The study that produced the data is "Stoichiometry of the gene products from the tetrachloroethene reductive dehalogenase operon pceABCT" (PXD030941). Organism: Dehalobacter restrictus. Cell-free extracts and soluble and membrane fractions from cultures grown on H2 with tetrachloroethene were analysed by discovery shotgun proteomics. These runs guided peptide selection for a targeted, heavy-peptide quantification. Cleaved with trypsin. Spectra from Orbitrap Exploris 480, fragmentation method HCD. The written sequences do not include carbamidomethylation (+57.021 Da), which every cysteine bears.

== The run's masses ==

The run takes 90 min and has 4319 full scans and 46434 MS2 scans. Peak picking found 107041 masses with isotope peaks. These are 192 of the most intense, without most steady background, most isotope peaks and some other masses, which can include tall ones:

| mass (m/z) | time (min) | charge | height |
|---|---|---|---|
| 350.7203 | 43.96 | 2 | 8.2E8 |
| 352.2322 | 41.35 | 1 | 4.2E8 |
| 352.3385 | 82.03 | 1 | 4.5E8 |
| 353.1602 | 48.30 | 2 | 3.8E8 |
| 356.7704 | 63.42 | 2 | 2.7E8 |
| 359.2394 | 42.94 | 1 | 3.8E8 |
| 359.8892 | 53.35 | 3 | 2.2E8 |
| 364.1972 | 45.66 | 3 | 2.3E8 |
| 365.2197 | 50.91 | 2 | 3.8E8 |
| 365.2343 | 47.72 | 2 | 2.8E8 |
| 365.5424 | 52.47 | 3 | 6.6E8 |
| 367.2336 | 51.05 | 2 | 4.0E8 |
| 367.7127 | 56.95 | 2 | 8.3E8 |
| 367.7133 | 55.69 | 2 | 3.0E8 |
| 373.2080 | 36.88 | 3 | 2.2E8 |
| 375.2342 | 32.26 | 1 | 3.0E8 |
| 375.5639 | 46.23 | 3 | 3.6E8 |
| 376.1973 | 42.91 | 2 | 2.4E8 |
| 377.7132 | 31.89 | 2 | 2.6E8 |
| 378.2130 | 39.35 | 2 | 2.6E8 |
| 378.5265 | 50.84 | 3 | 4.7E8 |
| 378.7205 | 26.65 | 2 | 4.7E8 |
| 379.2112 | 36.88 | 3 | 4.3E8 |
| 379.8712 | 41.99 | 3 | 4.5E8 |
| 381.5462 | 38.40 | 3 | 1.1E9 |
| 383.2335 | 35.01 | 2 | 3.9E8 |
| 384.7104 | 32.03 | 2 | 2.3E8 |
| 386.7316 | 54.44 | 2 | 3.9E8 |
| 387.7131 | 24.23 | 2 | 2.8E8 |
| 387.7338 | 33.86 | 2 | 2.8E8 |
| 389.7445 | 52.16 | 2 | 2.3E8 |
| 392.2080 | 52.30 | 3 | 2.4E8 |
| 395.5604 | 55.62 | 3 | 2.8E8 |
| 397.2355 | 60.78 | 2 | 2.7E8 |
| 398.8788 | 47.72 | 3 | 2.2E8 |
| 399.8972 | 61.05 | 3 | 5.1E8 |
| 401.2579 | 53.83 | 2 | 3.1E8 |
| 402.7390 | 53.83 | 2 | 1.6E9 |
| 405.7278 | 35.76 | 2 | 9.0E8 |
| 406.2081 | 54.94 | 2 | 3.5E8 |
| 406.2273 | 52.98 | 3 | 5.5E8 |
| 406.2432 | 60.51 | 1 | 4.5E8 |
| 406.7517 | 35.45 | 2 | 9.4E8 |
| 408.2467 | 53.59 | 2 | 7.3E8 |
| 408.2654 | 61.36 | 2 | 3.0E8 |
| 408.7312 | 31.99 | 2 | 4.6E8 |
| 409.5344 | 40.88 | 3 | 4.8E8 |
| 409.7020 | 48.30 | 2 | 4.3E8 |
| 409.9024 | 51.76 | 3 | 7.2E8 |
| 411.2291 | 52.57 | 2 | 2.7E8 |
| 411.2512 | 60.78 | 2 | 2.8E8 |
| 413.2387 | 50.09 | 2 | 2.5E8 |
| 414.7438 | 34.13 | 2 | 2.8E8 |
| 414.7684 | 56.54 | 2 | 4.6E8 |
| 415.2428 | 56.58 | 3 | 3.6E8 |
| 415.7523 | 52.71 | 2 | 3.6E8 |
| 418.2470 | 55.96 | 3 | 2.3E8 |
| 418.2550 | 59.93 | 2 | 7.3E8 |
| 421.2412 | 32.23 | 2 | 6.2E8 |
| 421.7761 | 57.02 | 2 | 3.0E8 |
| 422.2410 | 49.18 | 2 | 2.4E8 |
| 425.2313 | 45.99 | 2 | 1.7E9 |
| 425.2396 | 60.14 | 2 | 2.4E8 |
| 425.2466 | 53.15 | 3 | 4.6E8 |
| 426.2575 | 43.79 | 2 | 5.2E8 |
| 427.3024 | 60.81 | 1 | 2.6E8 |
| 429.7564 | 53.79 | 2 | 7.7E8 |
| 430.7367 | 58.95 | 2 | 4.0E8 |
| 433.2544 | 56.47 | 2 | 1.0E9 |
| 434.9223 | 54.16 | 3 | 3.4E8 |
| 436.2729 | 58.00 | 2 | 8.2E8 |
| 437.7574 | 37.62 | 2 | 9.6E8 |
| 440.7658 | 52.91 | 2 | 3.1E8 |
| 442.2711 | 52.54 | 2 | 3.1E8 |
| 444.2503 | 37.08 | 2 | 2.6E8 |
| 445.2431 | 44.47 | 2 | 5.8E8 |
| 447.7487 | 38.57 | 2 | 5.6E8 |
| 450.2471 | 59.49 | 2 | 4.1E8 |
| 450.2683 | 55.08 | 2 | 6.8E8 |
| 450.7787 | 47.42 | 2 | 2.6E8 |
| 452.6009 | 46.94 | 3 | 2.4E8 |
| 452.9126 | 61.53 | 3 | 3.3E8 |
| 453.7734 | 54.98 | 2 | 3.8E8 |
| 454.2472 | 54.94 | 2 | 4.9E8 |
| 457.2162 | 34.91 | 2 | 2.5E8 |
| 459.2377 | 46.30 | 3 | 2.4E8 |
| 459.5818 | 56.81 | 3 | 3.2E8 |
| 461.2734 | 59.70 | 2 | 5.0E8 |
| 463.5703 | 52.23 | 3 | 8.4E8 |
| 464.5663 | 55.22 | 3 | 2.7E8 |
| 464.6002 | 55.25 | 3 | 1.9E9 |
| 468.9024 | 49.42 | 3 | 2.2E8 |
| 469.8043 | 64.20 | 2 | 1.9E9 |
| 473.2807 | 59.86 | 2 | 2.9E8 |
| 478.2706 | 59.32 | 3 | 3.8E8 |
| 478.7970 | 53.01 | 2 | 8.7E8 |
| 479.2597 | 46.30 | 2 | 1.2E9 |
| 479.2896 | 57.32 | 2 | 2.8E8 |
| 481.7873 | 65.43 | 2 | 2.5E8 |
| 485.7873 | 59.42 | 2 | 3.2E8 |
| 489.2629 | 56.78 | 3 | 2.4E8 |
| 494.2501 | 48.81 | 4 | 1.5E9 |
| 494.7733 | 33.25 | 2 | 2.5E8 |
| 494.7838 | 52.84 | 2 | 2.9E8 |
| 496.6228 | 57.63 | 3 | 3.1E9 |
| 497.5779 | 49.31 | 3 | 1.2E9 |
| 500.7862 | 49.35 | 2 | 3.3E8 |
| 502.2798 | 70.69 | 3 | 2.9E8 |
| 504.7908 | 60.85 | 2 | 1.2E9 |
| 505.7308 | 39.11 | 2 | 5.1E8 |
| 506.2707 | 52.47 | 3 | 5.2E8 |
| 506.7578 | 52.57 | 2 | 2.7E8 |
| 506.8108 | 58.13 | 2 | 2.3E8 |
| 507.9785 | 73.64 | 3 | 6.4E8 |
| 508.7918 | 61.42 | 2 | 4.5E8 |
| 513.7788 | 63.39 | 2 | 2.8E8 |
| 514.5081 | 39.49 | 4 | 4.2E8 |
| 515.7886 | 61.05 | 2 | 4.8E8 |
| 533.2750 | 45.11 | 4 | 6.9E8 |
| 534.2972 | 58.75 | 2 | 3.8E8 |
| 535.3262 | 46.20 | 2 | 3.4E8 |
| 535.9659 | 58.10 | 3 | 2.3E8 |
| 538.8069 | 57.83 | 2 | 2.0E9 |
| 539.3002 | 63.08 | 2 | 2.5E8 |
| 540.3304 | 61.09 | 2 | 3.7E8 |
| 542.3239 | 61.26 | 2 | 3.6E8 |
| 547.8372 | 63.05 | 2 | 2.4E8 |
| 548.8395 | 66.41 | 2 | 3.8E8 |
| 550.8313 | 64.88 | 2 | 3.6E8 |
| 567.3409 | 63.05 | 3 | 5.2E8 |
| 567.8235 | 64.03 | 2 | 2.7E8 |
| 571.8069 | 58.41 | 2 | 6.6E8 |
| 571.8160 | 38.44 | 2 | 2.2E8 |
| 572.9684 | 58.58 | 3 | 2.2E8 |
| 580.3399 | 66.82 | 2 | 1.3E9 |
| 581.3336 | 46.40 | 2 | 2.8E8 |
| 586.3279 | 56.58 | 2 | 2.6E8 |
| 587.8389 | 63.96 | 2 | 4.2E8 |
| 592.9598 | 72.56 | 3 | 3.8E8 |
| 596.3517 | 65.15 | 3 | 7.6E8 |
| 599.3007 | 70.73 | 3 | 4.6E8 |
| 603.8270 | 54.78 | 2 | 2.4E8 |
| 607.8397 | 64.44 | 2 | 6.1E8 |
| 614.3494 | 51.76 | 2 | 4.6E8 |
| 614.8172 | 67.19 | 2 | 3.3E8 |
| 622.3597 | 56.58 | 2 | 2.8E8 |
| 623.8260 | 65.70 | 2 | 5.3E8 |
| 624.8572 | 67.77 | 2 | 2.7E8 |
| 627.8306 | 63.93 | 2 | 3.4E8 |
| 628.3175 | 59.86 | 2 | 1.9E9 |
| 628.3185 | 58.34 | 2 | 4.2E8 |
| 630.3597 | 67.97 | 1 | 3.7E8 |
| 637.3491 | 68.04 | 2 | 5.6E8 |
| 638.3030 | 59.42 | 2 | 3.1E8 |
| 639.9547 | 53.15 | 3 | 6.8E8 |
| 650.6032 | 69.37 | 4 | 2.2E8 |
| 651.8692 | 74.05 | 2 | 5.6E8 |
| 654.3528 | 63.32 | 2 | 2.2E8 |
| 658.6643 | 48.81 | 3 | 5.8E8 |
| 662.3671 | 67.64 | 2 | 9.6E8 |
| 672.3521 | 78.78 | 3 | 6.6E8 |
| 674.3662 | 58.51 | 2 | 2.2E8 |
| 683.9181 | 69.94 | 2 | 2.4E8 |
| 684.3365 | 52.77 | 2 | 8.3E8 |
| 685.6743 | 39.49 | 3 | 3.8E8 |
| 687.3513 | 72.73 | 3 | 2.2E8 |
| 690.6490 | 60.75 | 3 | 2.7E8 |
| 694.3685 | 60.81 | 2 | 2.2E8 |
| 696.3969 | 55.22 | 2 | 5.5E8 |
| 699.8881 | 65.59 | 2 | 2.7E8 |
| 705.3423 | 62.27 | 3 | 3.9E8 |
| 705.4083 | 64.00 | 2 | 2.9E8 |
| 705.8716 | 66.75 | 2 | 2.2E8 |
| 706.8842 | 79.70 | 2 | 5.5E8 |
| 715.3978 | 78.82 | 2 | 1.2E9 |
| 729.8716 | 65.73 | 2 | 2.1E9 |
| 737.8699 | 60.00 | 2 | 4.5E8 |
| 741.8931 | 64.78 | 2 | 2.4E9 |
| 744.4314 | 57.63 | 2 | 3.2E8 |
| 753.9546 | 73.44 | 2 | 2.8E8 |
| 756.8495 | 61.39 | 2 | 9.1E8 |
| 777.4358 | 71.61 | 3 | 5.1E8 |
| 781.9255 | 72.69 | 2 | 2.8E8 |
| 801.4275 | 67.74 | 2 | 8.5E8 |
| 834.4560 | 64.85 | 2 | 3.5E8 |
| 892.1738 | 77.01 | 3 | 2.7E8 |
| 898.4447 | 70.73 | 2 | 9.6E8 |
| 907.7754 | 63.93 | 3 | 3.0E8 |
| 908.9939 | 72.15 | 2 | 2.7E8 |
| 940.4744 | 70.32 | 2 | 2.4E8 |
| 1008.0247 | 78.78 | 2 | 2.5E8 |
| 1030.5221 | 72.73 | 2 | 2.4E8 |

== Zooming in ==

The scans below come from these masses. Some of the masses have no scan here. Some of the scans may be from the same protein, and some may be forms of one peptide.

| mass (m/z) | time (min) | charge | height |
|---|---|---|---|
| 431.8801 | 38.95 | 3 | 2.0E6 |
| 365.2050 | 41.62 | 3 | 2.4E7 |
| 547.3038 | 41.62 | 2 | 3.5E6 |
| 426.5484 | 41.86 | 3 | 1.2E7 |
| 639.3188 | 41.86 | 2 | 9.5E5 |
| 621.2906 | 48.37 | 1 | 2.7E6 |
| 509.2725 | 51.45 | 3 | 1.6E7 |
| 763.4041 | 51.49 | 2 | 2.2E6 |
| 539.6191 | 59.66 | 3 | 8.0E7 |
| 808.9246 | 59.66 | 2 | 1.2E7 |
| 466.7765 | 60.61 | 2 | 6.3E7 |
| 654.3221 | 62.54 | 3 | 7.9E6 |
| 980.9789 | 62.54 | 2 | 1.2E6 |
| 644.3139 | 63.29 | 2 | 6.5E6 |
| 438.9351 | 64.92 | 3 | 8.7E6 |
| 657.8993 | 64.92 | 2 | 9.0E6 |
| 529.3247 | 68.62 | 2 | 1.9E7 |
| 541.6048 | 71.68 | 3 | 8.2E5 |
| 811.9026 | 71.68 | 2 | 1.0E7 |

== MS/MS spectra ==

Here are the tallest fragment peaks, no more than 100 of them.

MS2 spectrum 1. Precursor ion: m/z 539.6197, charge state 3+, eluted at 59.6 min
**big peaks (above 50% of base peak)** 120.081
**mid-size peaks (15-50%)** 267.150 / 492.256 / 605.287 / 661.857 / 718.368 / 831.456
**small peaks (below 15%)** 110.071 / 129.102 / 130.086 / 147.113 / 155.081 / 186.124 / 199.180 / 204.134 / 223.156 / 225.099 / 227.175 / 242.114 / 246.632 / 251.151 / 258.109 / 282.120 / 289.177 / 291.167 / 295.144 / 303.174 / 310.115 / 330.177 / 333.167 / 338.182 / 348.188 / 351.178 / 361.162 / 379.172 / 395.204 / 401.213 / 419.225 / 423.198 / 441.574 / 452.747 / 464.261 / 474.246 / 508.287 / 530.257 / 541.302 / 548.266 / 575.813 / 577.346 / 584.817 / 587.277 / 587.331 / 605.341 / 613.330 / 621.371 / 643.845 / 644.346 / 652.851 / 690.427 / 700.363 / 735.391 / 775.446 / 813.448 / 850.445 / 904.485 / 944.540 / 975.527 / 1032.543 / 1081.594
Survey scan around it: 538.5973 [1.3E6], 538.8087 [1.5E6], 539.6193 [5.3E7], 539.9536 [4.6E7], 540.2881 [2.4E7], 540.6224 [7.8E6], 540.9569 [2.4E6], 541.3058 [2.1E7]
Fragment assignments: y1 at 147.113 | y2 at 204.134 | y3 at 291.167 | y4 at 348.188 | y5 at 419.225 | y6 at 548.266 | y7 at 605.287 | y8 at 718.368 | y9 at 831.456 | y10 at 944.540 | y11 at 1081.594 | y11 2+ at 541.302 | y12 2+ at 584.817 | y13 2+ at 613.330 | y14 2+ at 661.857 | y14 3+ at 441.574 | y15 2+ at 735.391 | b2 at 295.144 | y1-H2O at 129.102 | y1-NH3 at 130.086 | y2-H2O at 186.124 | y4-H2O at 330.177 | y5-H2O at 401.213 | y6-H2O at 530.257 | y7-H2O at 587.277 | y8-H2O at 700.363 | y8-NH3 2+ at 351.178 | y9-H2O at 813.448 | y10-NH3 2+ at 464.261 | y12-H2O 2+ at 575.813 | y14-H2O 2+ at 652.851 | a2 at 267.150 | int(PG) at 155.081 | int(LI-CO) at 199.180 | int(HL-CO) at 223.156 | int(SH) at 225.099 | int(LI) at 227.175 | int(PGS) at 242.114 | int(HL) at 251.151 | int(GEA) at 258.109 | int(GSH) at 282.120 | int(SHL) at 338.182 | int(PGSH) at 379.172 | int(GSHL) at 395.204 | int(PGSHL) at 492.256 | int(PGSHLI) at 605.341 | H immonium at 110.071 | F immonium at 120.081
Putative peptide: FFPGSHLILGEAGSGK [very high]
From: Uncharacterized protein (GQ588_11020, A0A857DLX4)

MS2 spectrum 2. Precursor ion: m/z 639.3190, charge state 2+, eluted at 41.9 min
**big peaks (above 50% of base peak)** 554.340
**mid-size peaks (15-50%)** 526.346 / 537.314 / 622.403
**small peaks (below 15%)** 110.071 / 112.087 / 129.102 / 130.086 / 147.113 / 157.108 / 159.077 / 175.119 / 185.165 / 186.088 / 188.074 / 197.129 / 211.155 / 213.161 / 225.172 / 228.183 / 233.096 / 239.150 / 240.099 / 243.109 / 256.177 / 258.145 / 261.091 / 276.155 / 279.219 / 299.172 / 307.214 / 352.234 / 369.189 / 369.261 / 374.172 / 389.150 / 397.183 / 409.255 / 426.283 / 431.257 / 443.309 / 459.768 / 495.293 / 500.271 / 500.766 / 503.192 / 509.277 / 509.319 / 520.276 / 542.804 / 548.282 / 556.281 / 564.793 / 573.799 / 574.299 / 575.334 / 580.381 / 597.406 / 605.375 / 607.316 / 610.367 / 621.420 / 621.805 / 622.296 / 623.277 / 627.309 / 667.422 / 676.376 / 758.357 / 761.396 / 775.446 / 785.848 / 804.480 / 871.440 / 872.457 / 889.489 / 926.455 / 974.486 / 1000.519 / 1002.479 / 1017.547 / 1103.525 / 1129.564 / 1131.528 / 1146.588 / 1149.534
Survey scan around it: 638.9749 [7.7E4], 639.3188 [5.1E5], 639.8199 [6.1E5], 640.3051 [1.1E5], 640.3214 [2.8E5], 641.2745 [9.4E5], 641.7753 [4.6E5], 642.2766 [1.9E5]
Fragment assignments: y1 at 147.113 | y2 at 276.155 | y4 at 520.276 | y5 at 676.376 | y6 at 775.446 | y7 at 889.489 | y8 at 1017.547 | y8 2+ at 509.277 | y9 at 1146.588 | y9 2+ at 573.799 | b2 at 261.091 | b3 at 389.150 | b4 at 503.192 | b6 at 758.357 | b8 at 1002.479 | b9 at 1131.528 | y1-H2O at 129.102 | y1-NH3 at 130.086 | y2-H2O at 258.145 | y7-NH3 at 872.457 | y8-NH3 at 1000.519 | y8-H2O 2+ at 500.271 | y8-NH3 2+ at 500.766 | y9-NH3 at 1129.564 | y9-H2O 2+ at 564.793 | a2 at 233.096 | a8 at 974.486 | a9 at 1103.525 | int(PFE) at 374.172 | R-NH3 immonium at 112.087 | y9 2+ M+1 at 574.299
Putative peptide: MEQNVRPFEK [very high]
From: Uncharacterized protein (GQ588_11020, A0A857DLX4)

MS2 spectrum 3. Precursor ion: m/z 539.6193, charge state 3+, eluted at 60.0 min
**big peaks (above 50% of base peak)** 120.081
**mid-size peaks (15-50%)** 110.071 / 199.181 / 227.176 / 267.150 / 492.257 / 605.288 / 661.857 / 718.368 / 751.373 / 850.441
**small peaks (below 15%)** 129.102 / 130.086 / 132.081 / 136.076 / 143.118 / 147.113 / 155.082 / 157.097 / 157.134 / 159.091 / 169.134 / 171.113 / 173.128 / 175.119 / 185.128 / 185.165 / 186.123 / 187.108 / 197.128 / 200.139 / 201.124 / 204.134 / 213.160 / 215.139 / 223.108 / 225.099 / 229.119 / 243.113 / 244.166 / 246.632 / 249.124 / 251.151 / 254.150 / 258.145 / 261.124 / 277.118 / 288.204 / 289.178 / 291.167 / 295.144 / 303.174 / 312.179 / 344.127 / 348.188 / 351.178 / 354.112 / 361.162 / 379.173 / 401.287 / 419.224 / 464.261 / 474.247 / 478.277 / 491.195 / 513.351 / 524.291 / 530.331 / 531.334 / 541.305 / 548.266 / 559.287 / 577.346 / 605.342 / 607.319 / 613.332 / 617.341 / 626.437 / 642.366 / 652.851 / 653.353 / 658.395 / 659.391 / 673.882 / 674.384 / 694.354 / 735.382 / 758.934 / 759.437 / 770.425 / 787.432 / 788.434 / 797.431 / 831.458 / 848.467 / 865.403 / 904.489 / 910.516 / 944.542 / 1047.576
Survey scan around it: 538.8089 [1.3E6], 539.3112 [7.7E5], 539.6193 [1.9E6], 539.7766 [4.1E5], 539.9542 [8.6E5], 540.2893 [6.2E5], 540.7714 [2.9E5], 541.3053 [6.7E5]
The same precursor as scan 1 and at about the same time. The peaks in common include that scan's y6, y7, y8, y9, y10, y11 2+, y13 2+ and y14 2+.
Fragment assignments: y1 at 147.113 | y2 at 204.134 | y3 at 291.167 | y4 at 348.188 | y5 at 419.224 | y6 at 548.266 | y7 at 605.288 | y8 at 718.368 | y9 at 831.458 | y10 at 944.542 | y11 2+ at 541.305 | y13 2+ at 613.332 | y14 2+ at 661.857 | b2 at 295.144 | y1-H2O at 129.102 | y1-NH3 at 130.086 | y2-H2O at 186.123 | y2-NH3 at 187.108 | y8-NH3 2+ at 351.178 | y10-NH3 2+ at 464.261 | y14-H2O 2+ at 652.851 | a2 at 267.150 | int(LG-CO) at 143.118 | int(PG) at 155.082 | int(LG) at 171.113 | int(LI-CO) at 199.181 | int(SH) at 225.099 | int(LI) at 227.176 | int(HL) at 251.151 | int(PGSH) at 379.173 | int(PGSHL) at 492.257 | int(PGSHLI) at 605.342 | H immonium at 110.071 | F immonium at 120.081 | y14-H2O 2+ M+1 at 653.353
Putative peptide: FFPGSHLILGEAGSGK [very high]
From: Uncharacterized protein (GQ588_11020, A0A857DLX4)

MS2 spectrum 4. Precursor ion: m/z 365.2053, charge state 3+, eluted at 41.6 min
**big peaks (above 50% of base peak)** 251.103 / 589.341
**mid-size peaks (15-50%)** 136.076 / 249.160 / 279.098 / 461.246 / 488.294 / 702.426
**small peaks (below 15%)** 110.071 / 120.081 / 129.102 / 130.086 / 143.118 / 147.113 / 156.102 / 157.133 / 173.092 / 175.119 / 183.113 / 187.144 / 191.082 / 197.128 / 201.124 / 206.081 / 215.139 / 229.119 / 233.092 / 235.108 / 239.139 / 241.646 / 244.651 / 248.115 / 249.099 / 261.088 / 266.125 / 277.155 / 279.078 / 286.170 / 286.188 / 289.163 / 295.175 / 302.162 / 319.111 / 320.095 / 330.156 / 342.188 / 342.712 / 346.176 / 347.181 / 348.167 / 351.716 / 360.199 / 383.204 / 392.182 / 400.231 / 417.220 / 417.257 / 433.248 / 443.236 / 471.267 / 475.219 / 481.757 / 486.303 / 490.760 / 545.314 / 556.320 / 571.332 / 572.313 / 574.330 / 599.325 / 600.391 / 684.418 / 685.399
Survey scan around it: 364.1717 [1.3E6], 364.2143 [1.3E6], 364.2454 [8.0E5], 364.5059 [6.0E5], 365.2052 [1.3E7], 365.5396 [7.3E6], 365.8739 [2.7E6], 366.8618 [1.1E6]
Fragment assignments: y1 at 147.113 | y3 at 417.257 | y4 at 488.294 | y4 2+ at 244.651 | y5 at 589.341 | y5 2+ at 295.175 | y6 at 702.426 | y6 2+ at 351.716 | y7 2+ at 433.248 | y8 2+ at 490.760 | b2 at 229.119 | b3 at 392.182 | y1-H2O at 129.102 | y1-NH3 at 130.086 | y2-NH3 at 286.188 | y3-NH3 at 400.231 | y4-NH3 at 471.267 | y5-H2O at 571.332 | y5-NH3 at 572.313 | y5-H2O 2+ at 286.170 | y6-H2O at 684.418 | y6-NH3 at 685.399 | y6-H2O 2+ at 342.712 | y8-H2O 2+ at 481.757 | a2 at 201.124 | int(TA) at 173.092 | int(IT-CO) at 187.144 | int(IT-H2O) at 197.128 | int(IT) at 215.139 | int(YI-CO) at 249.160 | int(DY-CO) at 251.103 | int(YI) at 277.155 | int(DY) at 279.098 | int(ANR) at 342.188 | int(TANR) at 443.236 | Y immonium at 136.076
Putative peptide: LDYITANRK [very high]
From: Uncharacterized protein (GQ588_11020, A0A857DLX4)

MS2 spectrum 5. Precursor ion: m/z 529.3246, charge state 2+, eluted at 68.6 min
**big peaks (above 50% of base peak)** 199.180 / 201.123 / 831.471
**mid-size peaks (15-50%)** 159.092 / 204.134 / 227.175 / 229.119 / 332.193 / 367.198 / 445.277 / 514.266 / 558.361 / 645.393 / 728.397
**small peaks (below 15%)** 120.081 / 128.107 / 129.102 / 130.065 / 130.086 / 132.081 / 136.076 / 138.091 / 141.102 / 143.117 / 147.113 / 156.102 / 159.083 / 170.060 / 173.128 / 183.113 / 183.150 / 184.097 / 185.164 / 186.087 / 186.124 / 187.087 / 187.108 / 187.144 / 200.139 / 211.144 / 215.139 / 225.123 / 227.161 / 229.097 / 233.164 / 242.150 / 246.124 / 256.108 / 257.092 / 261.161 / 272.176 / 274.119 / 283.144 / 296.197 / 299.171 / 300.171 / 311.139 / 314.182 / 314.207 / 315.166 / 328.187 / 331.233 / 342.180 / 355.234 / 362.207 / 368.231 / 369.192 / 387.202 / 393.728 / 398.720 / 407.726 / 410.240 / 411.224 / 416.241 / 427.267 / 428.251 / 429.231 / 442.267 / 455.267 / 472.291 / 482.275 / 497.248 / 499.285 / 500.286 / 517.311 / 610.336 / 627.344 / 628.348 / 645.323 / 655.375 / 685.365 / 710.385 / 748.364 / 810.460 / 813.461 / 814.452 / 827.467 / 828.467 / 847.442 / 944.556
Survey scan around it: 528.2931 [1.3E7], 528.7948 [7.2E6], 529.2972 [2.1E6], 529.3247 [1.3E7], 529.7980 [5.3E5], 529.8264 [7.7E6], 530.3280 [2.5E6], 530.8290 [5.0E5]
Fragment assignments: y1 at 147.113 | y2 at 204.134 | y3 at 332.193 | y4 at 445.277 | y5 at 558.361 | y6 at 645.393 | y7 at 831.471 | y7 2+ at 416.241 | y8 at 944.556 | b2 at 227.175 | b4 at 500.286 | y1-H2O at 129.102 | y1-NH3 at 130.086 | y2-H2O at 186.124 | y2-NH3 at 187.108 | y3-H2O at 314.182 | y3-NH3 at 315.166 | y4-H2O at 427.267 | y4-NH3 at 428.251 | y7-H2O at 813.461 | y7-NH3 at 814.452 | y7-NH3 2+ at 407.726 | b4-H2O at 482.275 | a2 at 199.180 | a4 at 472.291 | int(SI-CO) at 173.128 | int(SI-H2O) at 183.113 | int(QG) at 186.087 | int(SI) at 201.123 | int(LQ) at 242.150 | int(WS-CO) at 246.124 | int(WS-H2O) at 256.108 | int(IW-CO) at 272.176 | int(WS) at 274.119 | int(SIL-H2O) at 296.197 | int(LQG) at 299.171 | int(IW) at 300.171 | int(SIL) at 314.207 | int(ILQ) at 355.234 | int(IWS-H2O) at 369.192 | int(IWS) at 387.202 | int(SILQ) at 442.267 | W immonium at 159.092
Putative peptide: LIWSILQGK [very high]
From: Uncharacterized protein (GQ588_11020, A0A857DLX4)
Looks chimeric with: DLVTIFYGK/2 at m/z 528.29, with b2 at 229.119 | b3 at 328.187 | y3 at 367.198 | b4 at 429.231 | y4 at 514.266 | y6 at 728.397 | y7 at 827.467

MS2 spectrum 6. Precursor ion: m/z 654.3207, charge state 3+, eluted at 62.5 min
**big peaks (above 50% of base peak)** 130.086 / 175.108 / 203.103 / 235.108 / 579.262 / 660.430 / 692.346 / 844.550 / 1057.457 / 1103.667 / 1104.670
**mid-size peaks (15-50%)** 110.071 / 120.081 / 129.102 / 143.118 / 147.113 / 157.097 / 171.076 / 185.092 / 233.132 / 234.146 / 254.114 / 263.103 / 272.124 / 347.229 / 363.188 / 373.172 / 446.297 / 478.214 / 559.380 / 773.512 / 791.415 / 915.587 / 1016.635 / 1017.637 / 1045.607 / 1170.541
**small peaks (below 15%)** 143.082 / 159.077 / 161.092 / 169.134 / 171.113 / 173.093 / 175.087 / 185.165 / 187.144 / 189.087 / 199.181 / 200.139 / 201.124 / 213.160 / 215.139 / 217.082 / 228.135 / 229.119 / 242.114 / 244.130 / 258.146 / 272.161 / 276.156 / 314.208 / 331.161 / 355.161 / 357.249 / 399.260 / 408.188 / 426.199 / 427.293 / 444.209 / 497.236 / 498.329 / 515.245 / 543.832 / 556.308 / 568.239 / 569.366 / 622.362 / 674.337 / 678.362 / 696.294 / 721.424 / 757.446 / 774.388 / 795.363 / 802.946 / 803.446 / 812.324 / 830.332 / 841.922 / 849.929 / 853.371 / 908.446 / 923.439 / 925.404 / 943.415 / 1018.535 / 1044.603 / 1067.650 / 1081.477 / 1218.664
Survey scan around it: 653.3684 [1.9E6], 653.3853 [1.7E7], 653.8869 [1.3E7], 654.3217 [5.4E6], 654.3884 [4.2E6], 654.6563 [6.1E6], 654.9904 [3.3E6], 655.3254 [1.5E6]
Fragment assignments: y1 at 147.113 | y2 at 276.156 | y3 at 363.188 | y4 at 478.214 | y5 at 579.262 | y6 at 692.346 | y7 at 791.415 | y9 at 1018.535 | y11 at 1218.664 | y12 2+ at 678.362 | y15 2+ at 849.929 | b2 at 263.103 | b7 at 830.332 | b8 at 943.415 | b9 at 1057.457 | b10 at 1170.541 | y1-H2O at 129.102 | y1-NH3 at 130.086 | y2-H2O at 258.146 | y3-H2O 2+ at 173.093 | y6-H2O at 674.337 | y7-NH3 at 774.388 | b7-H2O at 812.324 | b8-H2O at 925.404 | a2 at 235.108 | int(VLT) at 314.208 | int(IVLT) at 427.293 | H immonium at 110.071 | F immonium at 120.081
Putative peptide: DFVEDHSINIVLTDSEK [very high]
From: Uncharacterized protein (GQ588_11020, A0A857DLX4)
Looks chimeric with: TTSTAAITLVLSK/2 at m/z 653.39, with b2 at 203.103 | y2 at 234.146 | y3 at 347.229 | y4 at 446.297 | y5 at 559.380 | y6 at 660.430 | y7 at 773.512 | y8 at 844.550 | y9 at 915.587 | y10 at 1016.635 | y11 at 1103.667

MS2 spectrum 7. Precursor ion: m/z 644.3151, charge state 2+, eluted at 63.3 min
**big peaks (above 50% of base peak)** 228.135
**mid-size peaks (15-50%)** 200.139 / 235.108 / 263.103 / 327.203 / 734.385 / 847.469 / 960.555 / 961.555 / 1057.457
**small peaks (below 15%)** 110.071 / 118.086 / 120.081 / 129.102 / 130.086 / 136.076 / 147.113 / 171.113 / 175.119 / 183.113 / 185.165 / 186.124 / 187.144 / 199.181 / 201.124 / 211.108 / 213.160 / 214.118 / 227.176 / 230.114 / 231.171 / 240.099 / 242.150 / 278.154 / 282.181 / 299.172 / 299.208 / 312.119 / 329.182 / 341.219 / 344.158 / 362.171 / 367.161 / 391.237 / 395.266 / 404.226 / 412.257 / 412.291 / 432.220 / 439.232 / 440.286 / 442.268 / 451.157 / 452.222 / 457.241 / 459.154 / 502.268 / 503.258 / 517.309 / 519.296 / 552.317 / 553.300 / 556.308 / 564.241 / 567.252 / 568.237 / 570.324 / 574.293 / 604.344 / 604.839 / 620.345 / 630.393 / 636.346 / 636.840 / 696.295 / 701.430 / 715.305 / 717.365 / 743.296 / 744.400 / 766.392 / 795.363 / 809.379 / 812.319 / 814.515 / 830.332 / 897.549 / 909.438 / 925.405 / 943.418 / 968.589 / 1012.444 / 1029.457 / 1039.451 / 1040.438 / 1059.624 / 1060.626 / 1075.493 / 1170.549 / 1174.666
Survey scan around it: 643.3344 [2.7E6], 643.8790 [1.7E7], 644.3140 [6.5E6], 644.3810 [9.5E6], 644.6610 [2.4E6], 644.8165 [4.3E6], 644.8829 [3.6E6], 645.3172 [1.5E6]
Compared with scan 6, the neutral mass is about 673.32 Da lighter. Recurring here: that scan's b2, b7, b8, b9 and b10. Shifted by that mass: that scan's y7 to 118.086 (y1 here).
Fragment assignments: y1 at 118.086 | y2 at 231.171 | b2 at 263.103 | b3 at 362.171 | b6 at 743.296 | b7 at 830.332 | b8 at 943.418 | b9 at 1057.457 | b10 at 1170.549 | y2-H2O at 213.160 | y3-H2O at 327.203 | y4-H2O at 440.286 | y8-NH3 at 909.438 | b3-H2O at 344.158 | b7-H2O at 812.319 | b8-H2O at 925.405 | b9-H2O at 1039.451 | b9-NH3 at 1040.438 | a2 at 235.108 | a6 at 715.305 | a9 at 1029.457 | int(INI) at 341.219 | int(HSIN) at 452.222 | H immonium at 110.071 | F immonium at 120.081
Putative peptide: DFVEDHSINIV [very high]
From: Uncharacterized protein (GQ588_11020, A0A857DLX4)

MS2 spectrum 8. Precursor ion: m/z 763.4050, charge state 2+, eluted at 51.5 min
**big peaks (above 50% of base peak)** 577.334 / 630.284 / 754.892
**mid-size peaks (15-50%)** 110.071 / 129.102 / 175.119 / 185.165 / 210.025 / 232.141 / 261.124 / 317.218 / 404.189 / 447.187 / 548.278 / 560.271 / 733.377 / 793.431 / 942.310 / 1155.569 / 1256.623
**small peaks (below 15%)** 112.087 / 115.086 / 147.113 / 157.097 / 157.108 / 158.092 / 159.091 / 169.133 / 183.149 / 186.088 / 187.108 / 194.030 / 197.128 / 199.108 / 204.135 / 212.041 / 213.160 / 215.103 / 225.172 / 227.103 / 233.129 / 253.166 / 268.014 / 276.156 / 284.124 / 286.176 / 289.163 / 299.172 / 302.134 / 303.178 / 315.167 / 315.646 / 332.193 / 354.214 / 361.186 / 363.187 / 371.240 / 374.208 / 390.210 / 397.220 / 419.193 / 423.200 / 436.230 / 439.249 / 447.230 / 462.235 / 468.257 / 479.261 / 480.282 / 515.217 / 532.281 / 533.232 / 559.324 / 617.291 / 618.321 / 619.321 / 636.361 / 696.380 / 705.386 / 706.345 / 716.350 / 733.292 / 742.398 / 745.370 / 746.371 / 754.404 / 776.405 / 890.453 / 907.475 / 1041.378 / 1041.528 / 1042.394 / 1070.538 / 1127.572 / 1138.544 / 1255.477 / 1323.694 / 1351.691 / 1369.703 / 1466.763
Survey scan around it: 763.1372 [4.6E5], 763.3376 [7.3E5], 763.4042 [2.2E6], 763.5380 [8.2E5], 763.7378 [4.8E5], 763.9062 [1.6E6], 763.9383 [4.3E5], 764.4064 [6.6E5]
Fragment assignments: y1 at 175.119 | y3 at 371.240 | y6 at 696.380 | y7 at 793.431 | y7 2+ at 397.220 | y8 at 907.475 | y9 at 1070.538 | y10 at 1256.623 | y11 at 1369.703 | b5 at 733.377 | b8 at 1041.528 | b9 at 1155.569 | b11 at 1351.691 | y1-H2O at 157.108 | y1-NH3 at 158.092 | y3-NH3 at 354.214 | y4-NH3 at 468.257 | y7-NH3 at 776.405 | y8-NH3 at 890.453 | b2-NH3 at 253.166 | b3-NH3 at 439.249 | b5-NH3 at 716.350 | b9-NH3 at 1138.544 | a5 at 705.386 | a9 at 1127.572 | a11 at 1323.694 | parent-H2O 2+ at 754.404 | parent-NH3 2+ at 754.892 | int(NPPN) at 423.200 | int(PPNNPV) at 619.321 | R-NH3 immonium at 112.087 | W immonium at 159.091
Putative peptide: RIWYNPPNNPVR [very high]
From: Uncharacterized protein (GQ588_11020, A0A857DLX4)

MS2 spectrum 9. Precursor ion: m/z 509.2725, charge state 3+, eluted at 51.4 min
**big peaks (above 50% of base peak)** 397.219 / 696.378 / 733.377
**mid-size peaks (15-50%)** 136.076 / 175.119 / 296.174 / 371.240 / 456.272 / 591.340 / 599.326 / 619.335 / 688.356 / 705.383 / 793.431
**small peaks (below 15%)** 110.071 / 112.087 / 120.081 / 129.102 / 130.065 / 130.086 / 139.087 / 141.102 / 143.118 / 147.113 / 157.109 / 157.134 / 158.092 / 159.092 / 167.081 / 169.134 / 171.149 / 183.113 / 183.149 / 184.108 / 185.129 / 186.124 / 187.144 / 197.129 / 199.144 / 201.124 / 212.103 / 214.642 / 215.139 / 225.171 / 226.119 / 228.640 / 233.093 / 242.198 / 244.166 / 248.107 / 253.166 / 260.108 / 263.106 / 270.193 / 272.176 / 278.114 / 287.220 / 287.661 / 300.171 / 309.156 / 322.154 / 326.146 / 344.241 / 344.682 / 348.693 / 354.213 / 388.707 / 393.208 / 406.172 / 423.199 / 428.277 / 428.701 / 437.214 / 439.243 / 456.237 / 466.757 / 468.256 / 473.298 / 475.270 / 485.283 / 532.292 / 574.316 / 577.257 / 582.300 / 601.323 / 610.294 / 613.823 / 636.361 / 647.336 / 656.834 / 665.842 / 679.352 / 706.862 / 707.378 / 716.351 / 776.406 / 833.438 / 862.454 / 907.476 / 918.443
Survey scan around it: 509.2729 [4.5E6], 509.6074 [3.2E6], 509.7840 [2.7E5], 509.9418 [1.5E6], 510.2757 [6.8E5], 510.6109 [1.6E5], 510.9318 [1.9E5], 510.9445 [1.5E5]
The same neutral mass as scan 8, in a different charge state and at about the same time. The peaks in common include that scan's b5, y1, y3, y6, y7, y7 2+ and y8.
Fragment assignments: y1 at 175.119 | y3 at 371.240 | y3 2+ at 186.124 | y4 at 485.283 | y5 at 599.326 | y6 at 696.378 | y6 2+ at 348.693 | y7 at 793.431 | y7 2+ at 397.219 | y8 at 907.476 | b2 at 270.193 | b3 at 456.272 | b3 2+ at 228.640 | b4 at 619.335 | b5 at 733.377 | y1-H2O at 157.109 | y1-NH3 at 158.092 | y3-NH3 at 354.213 | y4-NH3 at 468.256 | y5-NH3 at 582.300 | y6-NH3 at 679.352 | y7-NH3 at 776.406 | y7-NH3 2+ at 388.707 | b2-NH3 at 253.166 | b3-NH3 at 439.243 | b4-H2O at 601.323 | b5-NH3 at 716.351 | a2 at 242.198 | a3 at 428.277 | a4 at 591.340 | a5 at 705.383 | int(PV-CO) at 169.134 | int(NP-CO) at 184.108 | int(PV) at 197.129 | int(NP) at 212.103 | int(IW-CO) at 272.176 | int(YN) at 278.114 | int(IW) at 300.171 | int(NPP) at 309.156 | int(PNN) at 326.146 | int(NPPN) at 423.199 | R-NH3 immonium at 112.087 | Y immonium at 136.076 | W immonium at 159.092
Putative peptide: RIWYNPPNNPVR [very high]
From: Uncharacterized protein (GQ588_11020, A0A857DLX4)

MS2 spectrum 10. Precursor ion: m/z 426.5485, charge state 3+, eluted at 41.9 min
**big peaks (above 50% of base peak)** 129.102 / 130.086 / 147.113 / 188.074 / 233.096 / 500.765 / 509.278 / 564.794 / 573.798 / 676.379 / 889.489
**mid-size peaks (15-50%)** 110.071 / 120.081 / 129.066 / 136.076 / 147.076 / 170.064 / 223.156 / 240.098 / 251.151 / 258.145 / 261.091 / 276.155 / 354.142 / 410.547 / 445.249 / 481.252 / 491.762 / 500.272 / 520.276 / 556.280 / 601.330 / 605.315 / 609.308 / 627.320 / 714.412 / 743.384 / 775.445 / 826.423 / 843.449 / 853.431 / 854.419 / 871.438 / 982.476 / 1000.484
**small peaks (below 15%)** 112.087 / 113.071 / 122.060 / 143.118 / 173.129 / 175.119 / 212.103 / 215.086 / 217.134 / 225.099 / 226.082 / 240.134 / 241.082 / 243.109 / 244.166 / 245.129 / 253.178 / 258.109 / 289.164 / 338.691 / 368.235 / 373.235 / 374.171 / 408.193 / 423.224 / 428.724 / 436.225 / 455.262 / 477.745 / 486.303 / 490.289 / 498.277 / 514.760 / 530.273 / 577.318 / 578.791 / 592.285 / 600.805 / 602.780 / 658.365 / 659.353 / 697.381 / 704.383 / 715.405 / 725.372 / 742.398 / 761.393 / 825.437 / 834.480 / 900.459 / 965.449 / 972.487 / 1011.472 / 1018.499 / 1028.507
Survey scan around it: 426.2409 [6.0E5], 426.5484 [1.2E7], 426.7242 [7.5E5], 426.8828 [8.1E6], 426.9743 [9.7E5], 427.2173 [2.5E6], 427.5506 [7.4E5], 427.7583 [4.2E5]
Same neutral mass as scan 2, in a different charge state and at about the same time. Shared peaks include that scan's y1, y2, y4, y5, y6, y7, y8 2+ and y9 2+.
Fragment assignments: y1 at 147.113 | y2 at 276.155 | y3 at 423.224 | y4 at 520.276 | y5 at 676.379 | y5 2+ at 338.691 | y6 at 775.445 | y7 at 889.489 | y7 2+ at 445.249 | y8 2+ at 509.278 | y9 2+ at 573.798 | b2 at 261.091 | y1-H2O at 129.102 | y1-NH3 at 130.086 | y2-H2O at 258.145 | y5-H2O at 658.365 | y5-NH3 at 659.353 | y8-H2O 2+ at 500.272 | y8-NH3 2+ at 500.765 | y9-H2O 2+ at 564.794 | a2 at 233.096 | int(PF-CO) at 217.134 | int(EQ-H2O) at 240.098 | int(QN) at 243.109 | int(PF) at 245.129 | int(EQ) at 258.109 | int(PFE) at 374.171 | int(QNVR) at 498.277 | int(RPFE) at 530.273 | R-NH3 immonium at 112.087 | F immonium at 120.081
Putative peptide: MEQNVRPFEK [very high]
From: Uncharacterized protein (GQ588_11020, A0A857DLX4)

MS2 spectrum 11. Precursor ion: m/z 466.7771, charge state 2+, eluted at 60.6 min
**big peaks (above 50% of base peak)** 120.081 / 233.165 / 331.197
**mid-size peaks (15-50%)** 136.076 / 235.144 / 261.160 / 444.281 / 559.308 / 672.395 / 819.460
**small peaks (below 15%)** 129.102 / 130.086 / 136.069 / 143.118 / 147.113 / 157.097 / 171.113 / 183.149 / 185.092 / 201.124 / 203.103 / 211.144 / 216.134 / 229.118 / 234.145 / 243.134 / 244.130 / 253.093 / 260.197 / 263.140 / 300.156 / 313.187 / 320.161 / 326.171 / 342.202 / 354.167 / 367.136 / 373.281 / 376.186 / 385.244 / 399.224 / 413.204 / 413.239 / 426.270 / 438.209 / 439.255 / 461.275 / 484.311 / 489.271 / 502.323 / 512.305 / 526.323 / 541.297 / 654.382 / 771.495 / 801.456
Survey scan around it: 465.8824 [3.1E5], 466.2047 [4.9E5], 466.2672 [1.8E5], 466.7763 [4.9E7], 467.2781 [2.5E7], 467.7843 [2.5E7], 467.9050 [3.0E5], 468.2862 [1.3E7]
Fragment assignments: y1 at 147.113 | y2 at 234.145 | y3 at 331.197 | y4 at 444.281 | y5 at 559.308 | y6 at 672.395 | y7 at 819.460 | b2 at 261.160 | b4 at 489.271 | y1-H2O at 129.102 | y1-NH3 at 130.086 | y2-H2O at 216.134 | y3-H2O at 313.187 | y4-H2O at 426.270 | y5-H2O at 541.297 | y6-H2O at 654.382 | y7-H2O at 801.456 | a2 at 233.165 | a4 at 461.275 | int(PS-CO) at 157.097 | int(LP-CO) at 183.149 | int(PS) at 185.092 | int(ID-CO) at 201.124 | int(LP) at 211.144 | int(ID) at 229.118 | int(DLP) at 326.171 | int(IDL) at 342.202 | int(FID) at 376.186 | int(DLPS) at 413.204 | int(IDLP) at 439.255 | F immonium at 120.081
Putative peptide: IFIDLPSK [very high]
From: Uncharacterized protein (GQ588_11020, A0A857DLX4)

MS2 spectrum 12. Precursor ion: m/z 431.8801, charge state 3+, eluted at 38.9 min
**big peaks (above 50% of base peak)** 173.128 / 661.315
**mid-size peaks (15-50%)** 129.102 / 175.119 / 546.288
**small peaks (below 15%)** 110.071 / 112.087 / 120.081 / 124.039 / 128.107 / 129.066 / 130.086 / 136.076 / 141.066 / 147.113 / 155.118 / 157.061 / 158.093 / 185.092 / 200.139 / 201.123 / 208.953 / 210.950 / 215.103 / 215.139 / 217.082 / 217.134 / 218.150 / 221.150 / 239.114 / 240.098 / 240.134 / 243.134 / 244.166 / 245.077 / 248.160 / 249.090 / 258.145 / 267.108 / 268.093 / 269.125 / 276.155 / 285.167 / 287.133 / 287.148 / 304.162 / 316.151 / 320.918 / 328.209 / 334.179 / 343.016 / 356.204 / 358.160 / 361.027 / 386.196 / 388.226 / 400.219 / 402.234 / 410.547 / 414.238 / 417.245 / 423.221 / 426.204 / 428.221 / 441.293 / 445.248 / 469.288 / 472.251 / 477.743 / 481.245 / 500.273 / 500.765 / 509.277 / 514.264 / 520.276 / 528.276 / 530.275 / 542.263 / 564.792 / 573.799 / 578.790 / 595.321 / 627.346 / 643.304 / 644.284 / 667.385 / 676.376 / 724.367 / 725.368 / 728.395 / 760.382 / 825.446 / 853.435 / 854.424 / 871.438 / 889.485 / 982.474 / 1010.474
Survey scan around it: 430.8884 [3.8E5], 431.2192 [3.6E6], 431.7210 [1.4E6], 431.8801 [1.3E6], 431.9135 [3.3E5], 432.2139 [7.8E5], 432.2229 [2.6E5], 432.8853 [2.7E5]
Compared with scan 10, this peptide measures about 15.99 Da heavier. Shared peaks include that scan's y2, y3, y4, y5, y7, y7 2+, y8 2+ and y9 2+.
Fragment assignments: y1 at 147.113 | y2 at 276.155 | y3 at 423.221 | y4 at 520.276 | y5 at 676.376 | y6 2+ at 388.226 | y7 at 889.485 | y7 2+ at 445.248 | y8 2+ at 509.277 | y9 2+ at 573.799 | y1-H2O at 129.102 | y1-NH3 at 130.086 | y2-H2O at 258.145 | y8-H2O 2+ at 500.273 | y8-NH3 2+ at 500.765 | y9-H2O 2+ at 564.792 | a2 at 249.090 | parent-CH4SO 3+ at 410.547 | parent-NH3 3+ at 426.204 | R-NH3 immonium at 112.087 | F immonium at 120.081
Putative peptide: M(ox)EQNVRPFEK [high]
From: Uncharacterized protein (GQ588_11020, A0A857DLX4)

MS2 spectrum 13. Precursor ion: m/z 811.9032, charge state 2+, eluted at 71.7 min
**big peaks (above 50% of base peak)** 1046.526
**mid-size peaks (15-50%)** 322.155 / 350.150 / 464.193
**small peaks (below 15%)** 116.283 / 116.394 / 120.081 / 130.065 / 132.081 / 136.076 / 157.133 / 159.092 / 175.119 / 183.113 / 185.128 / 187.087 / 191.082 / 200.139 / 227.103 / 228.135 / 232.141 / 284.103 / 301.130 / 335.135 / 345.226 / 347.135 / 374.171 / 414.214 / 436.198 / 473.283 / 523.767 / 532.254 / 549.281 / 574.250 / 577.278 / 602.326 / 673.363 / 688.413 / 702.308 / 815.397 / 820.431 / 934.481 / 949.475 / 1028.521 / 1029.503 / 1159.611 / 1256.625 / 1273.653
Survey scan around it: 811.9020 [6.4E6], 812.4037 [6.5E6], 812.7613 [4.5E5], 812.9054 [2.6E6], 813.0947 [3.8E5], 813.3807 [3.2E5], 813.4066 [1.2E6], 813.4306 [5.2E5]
Fragment assignments: y1 at 175.119 | y2 at 232.141 | y3 at 345.226 | y4 at 473.283 | y5 at 602.326 | y6 at 673.363 | y7 at 820.431 | y8 at 949.475 | y9 at 1046.526 | y9 2+ at 523.767 | y10 at 1159.611 | y11 at 1273.653 | b2 at 350.150 | b3 at 464.193 | b4 at 577.278 | y9-H2O at 1028.521 | y9-NH3 at 1029.503 | y11-NH3 at 1256.625 | a2 at 322.155 | a3 at 436.198 | a4 at 549.281 | int(NI-CO) at 200.139 | int(PE) at 227.103 | int(NI) at 228.135 | int(WN) at 301.130 | int(PEF) at 374.171 | int(WNI) at 414.214 | int(PEFAE) at 574.250 | int(PEFAEQ) at 702.308 | F immonium at 120.081 | Y immonium at 136.076 | W immonium at 159.092
Putative peptide: YWNIPEFAEQLGR [very high]
From: Uncharacterized protein (GQ588_11020, A0A857DLX4)

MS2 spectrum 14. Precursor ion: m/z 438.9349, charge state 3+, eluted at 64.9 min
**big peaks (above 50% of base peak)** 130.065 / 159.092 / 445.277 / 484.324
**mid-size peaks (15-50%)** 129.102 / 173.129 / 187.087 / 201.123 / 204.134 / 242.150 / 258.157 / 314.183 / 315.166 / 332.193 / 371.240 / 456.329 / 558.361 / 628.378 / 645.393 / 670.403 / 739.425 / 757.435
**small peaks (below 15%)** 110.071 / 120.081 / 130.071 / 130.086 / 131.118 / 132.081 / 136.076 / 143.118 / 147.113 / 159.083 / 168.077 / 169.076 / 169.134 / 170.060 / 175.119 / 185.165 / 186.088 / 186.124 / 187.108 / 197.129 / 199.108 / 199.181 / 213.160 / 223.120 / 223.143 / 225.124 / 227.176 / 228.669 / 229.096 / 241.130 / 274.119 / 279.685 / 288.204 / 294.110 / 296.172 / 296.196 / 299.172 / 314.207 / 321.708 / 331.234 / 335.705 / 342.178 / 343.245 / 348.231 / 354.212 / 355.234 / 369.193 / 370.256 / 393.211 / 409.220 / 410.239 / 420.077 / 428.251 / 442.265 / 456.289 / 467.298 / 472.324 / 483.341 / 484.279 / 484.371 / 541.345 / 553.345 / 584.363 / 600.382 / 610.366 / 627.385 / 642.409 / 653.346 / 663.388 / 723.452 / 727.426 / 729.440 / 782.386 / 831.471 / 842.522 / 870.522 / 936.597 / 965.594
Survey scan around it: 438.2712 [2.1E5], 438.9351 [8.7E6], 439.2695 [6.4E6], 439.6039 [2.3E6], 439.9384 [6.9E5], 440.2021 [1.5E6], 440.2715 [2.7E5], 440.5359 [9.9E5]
Against scan 5, this peptide measures about 257.15 Da heavier. The peaks in common include scan 5's y1, y2, y3, y4, y5, y6 and y7. Shifted by that mass: scan 5's b2 to 484.324 (b4 here), b4 to 757.435 (b6 here).
Fragment assignments: y1 at 147.113 | y2 at 204.134 | y3 at 332.193 | y4 at 445.277 | y4 2+ at 223.143 | y5 at 558.361 | y5 2+ at 279.685 | y6 at 645.393 | y7 at 831.471 | b2 at 258.157 | b3 at 371.240 | b3 2+ at 186.124 | b4 at 484.324 | b5 at 670.403 | b5 2+ at 335.705 | b6 at 757.435 | b7 at 870.522 | y1-H2O at 129.102 | y1-NH3 at 130.086 | y2-NH3 at 187.108 | y3-H2O at 314.183 | y3-NH3 at 315.166 | y4-NH3 at 428.251 | y6-H2O at 627.385 | b2-NH3 at 241.130 | b3-NH3 at 354.212 | b4-NH3 at 467.298 | b6-H2O at 739.425 | b8-H2O at 965.594 | a3 at 343.245 | a4 at 456.329 | a5 at 642.409 | a6 at 729.440 | a7 at 842.522 | int(SI-CO) at 173.129 | int(QG) at 186.088 | int(LI-CO) at 199.181 | int(SI) at 201.123 | int(LI) at 227.176 | int(LQ) at 242.150 | int(WS) at 274.119 | int(SIL-H2O) at 296.196 | int(LQG) at 299.172 | int(SIL) at 314.207 | int(ILQ) at 355.234 | int(SILQ) at 442.265 | W immonium at 159.092
Putative peptide: TRLIWSILQGK [very high]
From: Uncharacterized protein (GQ588_11020, A0A857DLX4)

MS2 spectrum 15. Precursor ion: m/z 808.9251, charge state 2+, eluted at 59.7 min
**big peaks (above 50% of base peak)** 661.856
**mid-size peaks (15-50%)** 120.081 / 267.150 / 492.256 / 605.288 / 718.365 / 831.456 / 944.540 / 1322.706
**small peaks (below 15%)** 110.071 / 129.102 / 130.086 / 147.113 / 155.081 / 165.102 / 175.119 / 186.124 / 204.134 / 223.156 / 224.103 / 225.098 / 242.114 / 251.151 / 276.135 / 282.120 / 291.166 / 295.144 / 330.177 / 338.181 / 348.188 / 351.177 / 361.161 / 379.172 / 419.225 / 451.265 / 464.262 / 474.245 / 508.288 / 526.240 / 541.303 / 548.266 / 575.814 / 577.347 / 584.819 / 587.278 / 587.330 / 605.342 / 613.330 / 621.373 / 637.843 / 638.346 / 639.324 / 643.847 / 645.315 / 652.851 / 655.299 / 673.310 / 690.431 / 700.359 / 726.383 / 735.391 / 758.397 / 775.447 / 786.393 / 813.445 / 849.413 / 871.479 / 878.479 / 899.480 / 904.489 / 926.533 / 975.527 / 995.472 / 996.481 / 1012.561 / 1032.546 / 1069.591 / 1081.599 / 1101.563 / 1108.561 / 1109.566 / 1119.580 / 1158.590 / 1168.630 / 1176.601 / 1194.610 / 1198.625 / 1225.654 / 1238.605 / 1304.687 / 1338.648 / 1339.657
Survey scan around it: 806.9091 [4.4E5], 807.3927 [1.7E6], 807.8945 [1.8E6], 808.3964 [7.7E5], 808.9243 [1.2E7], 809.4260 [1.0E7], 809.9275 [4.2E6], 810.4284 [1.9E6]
The same neutral mass as scan 3, in a different charge state and at about the same time. The peaks in common include that scan's y5, y6, y7, y9, y10, y11 2+, y13 2+ and y14 2+.
Fragment assignments: y1 at 147.113 | y2 at 204.134 | y3 at 291.166 | y4 at 348.188 | y5 at 419.225 | y6 at 548.266 | y7 at 605.288 | y9 at 831.456 | y10 at 944.540 | y11 at 1081.599 | y11 2+ at 541.303 | y12 at 1168.630 | y12 2+ at 584.819 | y13 at 1225.654 | y13 2+ at 613.330 | y14 at 1322.706 | y14 2+ at 661.856 | y15 2+ at 735.391 | b2 at 295.144 | b6 at 673.310 | b7 at 786.393 | b8 at 899.480 | b9 at 1012.561 | b10 at 1069.591 | b11 at 1198.625 | y1-H2O at 129.102 | y1-NH3 at 130.086 | y2-H2O at 186.124 | y4-H2O at 330.177 | y7-H2O at 587.278 | y8-H2O at 700.359 | y8-NH3 2+ at 351.177 | y9-H2O at 813.445 | y10-H2O at 926.533 | y10-NH3 2+ at 464.262 | y12-H2O 2+ at 575.814 | y14-H2O at 1304.687 | y14-H2O 2+ at 652.851 | y15-H2O 2+ at 726.383 | b6-H2O at 655.299 | a2 at 267.150 | a6 at 645.315 | a7 at 758.397 | a8 at 871.479 | int(PG) at 155.081 | int(HL-CO) at 223.156 | int(PGS-H2O) at 224.103 | int(SH) at 225.098 | int(PGS) at 242.114 | int(HL) at 251.151 | int(GSH) at 282.120 | int(SHL) at 338.181 | int(PGSH) at 379.172 | int(SHLI) at 451.265 | int(PGSHL) at 492.256 | int(PGSHLI) at 605.342 | H immonium at 110.071 | F immonium at 120.081
Putative peptide: FFPGSHLILGEAGSGK [very high]
From: Uncharacterized protein (GQ588_11020, A0A857DLX4)

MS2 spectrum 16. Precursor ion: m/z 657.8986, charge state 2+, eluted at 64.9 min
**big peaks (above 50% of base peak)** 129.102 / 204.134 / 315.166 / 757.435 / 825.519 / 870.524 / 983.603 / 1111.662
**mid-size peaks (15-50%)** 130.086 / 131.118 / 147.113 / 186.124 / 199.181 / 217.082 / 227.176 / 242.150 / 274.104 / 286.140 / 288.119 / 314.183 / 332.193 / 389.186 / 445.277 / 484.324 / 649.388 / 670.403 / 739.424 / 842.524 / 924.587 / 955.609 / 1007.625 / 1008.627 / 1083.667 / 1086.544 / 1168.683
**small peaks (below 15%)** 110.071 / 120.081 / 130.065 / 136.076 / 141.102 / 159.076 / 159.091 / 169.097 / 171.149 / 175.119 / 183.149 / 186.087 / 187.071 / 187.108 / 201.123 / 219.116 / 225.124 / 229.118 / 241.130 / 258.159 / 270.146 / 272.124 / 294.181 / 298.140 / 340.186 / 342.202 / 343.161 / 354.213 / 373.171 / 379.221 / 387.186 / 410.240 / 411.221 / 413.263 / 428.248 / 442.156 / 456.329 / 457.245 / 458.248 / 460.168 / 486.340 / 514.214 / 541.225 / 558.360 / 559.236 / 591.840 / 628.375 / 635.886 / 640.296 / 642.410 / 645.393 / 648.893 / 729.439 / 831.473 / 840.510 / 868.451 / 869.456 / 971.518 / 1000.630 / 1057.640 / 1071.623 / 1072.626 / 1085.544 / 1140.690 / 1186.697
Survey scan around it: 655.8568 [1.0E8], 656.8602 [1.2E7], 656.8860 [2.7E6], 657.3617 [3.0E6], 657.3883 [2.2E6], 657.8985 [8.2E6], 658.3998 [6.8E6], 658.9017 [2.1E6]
The same neutral mass as scan 14, at another charge and at about the same time. Recurring here: that scan's b7, y1, y2, y3, y4, y5, y6 and y7.
Fragment assignments: y1 at 147.113 | y2 at 204.134 | y3 at 332.193 | y4 at 445.277 | y5 at 558.360 | y6 at 645.393 | y7 at 831.473 | y9 at 1057.640 | b2 at 258.159 | b4 at 484.324 | b5 at 670.403 | b6 at 757.435 | b6 2+ at 379.221 | b7 at 870.524 | b8 at 983.603 | b9 at 1111.662 | b10 at 1168.683 | y1-H2O at 129.102 | y1-NH3 at 130.086 | y2-H2O at 186.124 | y2-NH3 at 187.108 | y3-H2O at 314.183 | y3-NH3 at 315.166 | y4-NH3 at 428.248 | b2-NH3 at 241.130 | b3-NH3 at 354.213 | b6-H2O at 739.424 | a4 at 456.329 | a5 at 642.410 | a6 at 729.439 | a7 at 842.524 | a8 at 955.609 | a9 at 1083.667 | a10 at 1140.690 | parent-H2O 2+ at 648.893 | parent-NH3 2+ at 649.388 | int(QG) at 186.087 | int(LI-CO) at 199.181 | int(SI) at 201.123 | int(LI) at 227.176 | int(LQ) at 242.150 | W immonium at 159.091
Putative peptide: TRLIWSILQGK [very high]
From: Uncharacterized protein (GQ588_11020, A0A857DLX4)

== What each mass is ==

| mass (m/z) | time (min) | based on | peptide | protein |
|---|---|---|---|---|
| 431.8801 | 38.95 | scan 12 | M(ox)EQNVRPFEK | Uncharacterized protein (A0A857DLX4) |
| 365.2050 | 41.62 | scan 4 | LDYITANRK | Uncharacterized protein (A0A857DLX4) |
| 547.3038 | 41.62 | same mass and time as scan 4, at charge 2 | LDYITANRK | Uncharacterized protein (A0A857DLX4) |
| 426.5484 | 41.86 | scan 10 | MEQNVRPFEK | Uncharacterized protein (A0A857DLX4) |
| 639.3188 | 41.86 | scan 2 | MEQNVRPFEK | Uncharacterized protein (A0A857DLX4) |
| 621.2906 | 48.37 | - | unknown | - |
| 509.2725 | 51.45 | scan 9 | RIWYNPPNNPVR | Uncharacterized protein (A0A857DLX4) |
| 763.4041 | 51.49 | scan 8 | RIWYNPPNNPVR | Uncharacterized protein (A0A857DLX4) |
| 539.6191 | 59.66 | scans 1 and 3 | FFPGSHLILGEAGSGK | Uncharacterized protein (A0A857DLX4) |
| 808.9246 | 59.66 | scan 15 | FFPGSHLILGEAGSGK | Uncharacterized protein (A0A857DLX4) |
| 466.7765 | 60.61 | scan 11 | IFIDLPSK | Uncharacterized protein (A0A857DLX4) |
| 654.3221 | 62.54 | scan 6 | DFVEDHSINIVLTDSEK | Uncharacterized protein (A0A857DLX4) |
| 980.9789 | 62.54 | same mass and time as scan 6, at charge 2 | DFVEDHSINIVLTDSEK | Uncharacterized protein (A0A857DLX4) |
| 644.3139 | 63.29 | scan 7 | DFVEDHSINIV | Uncharacterized protein (A0A857DLX4) |
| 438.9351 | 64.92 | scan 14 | TRLIWSILQGK | Uncharacterized protein (A0A857DLX4) |
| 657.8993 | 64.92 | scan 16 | TRLIWSILQGK | Uncharacterized protein (A0A857DLX4) |
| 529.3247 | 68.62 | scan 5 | LIWSILQGK | Uncharacterized protein (A0A857DLX4) |
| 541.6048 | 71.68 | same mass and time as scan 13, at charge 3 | YWNIPEFAEQLGR | Uncharacterized protein (A0A857DLX4) |
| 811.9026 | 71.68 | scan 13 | YWNIPEFAEQLGR | Uncharacterized protein (A0A857DLX4) |

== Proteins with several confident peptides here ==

- Scans 1, 2, 3, 4, 5, 6, 7, 8, 9, 10, 11, 12, 13, 14, 15 and 16: 10 peptides of Uncharacterized protein (GQ588_11020, A0A857DLX4). These scans cover residues 1-66 and 120-149 of its 241 residues.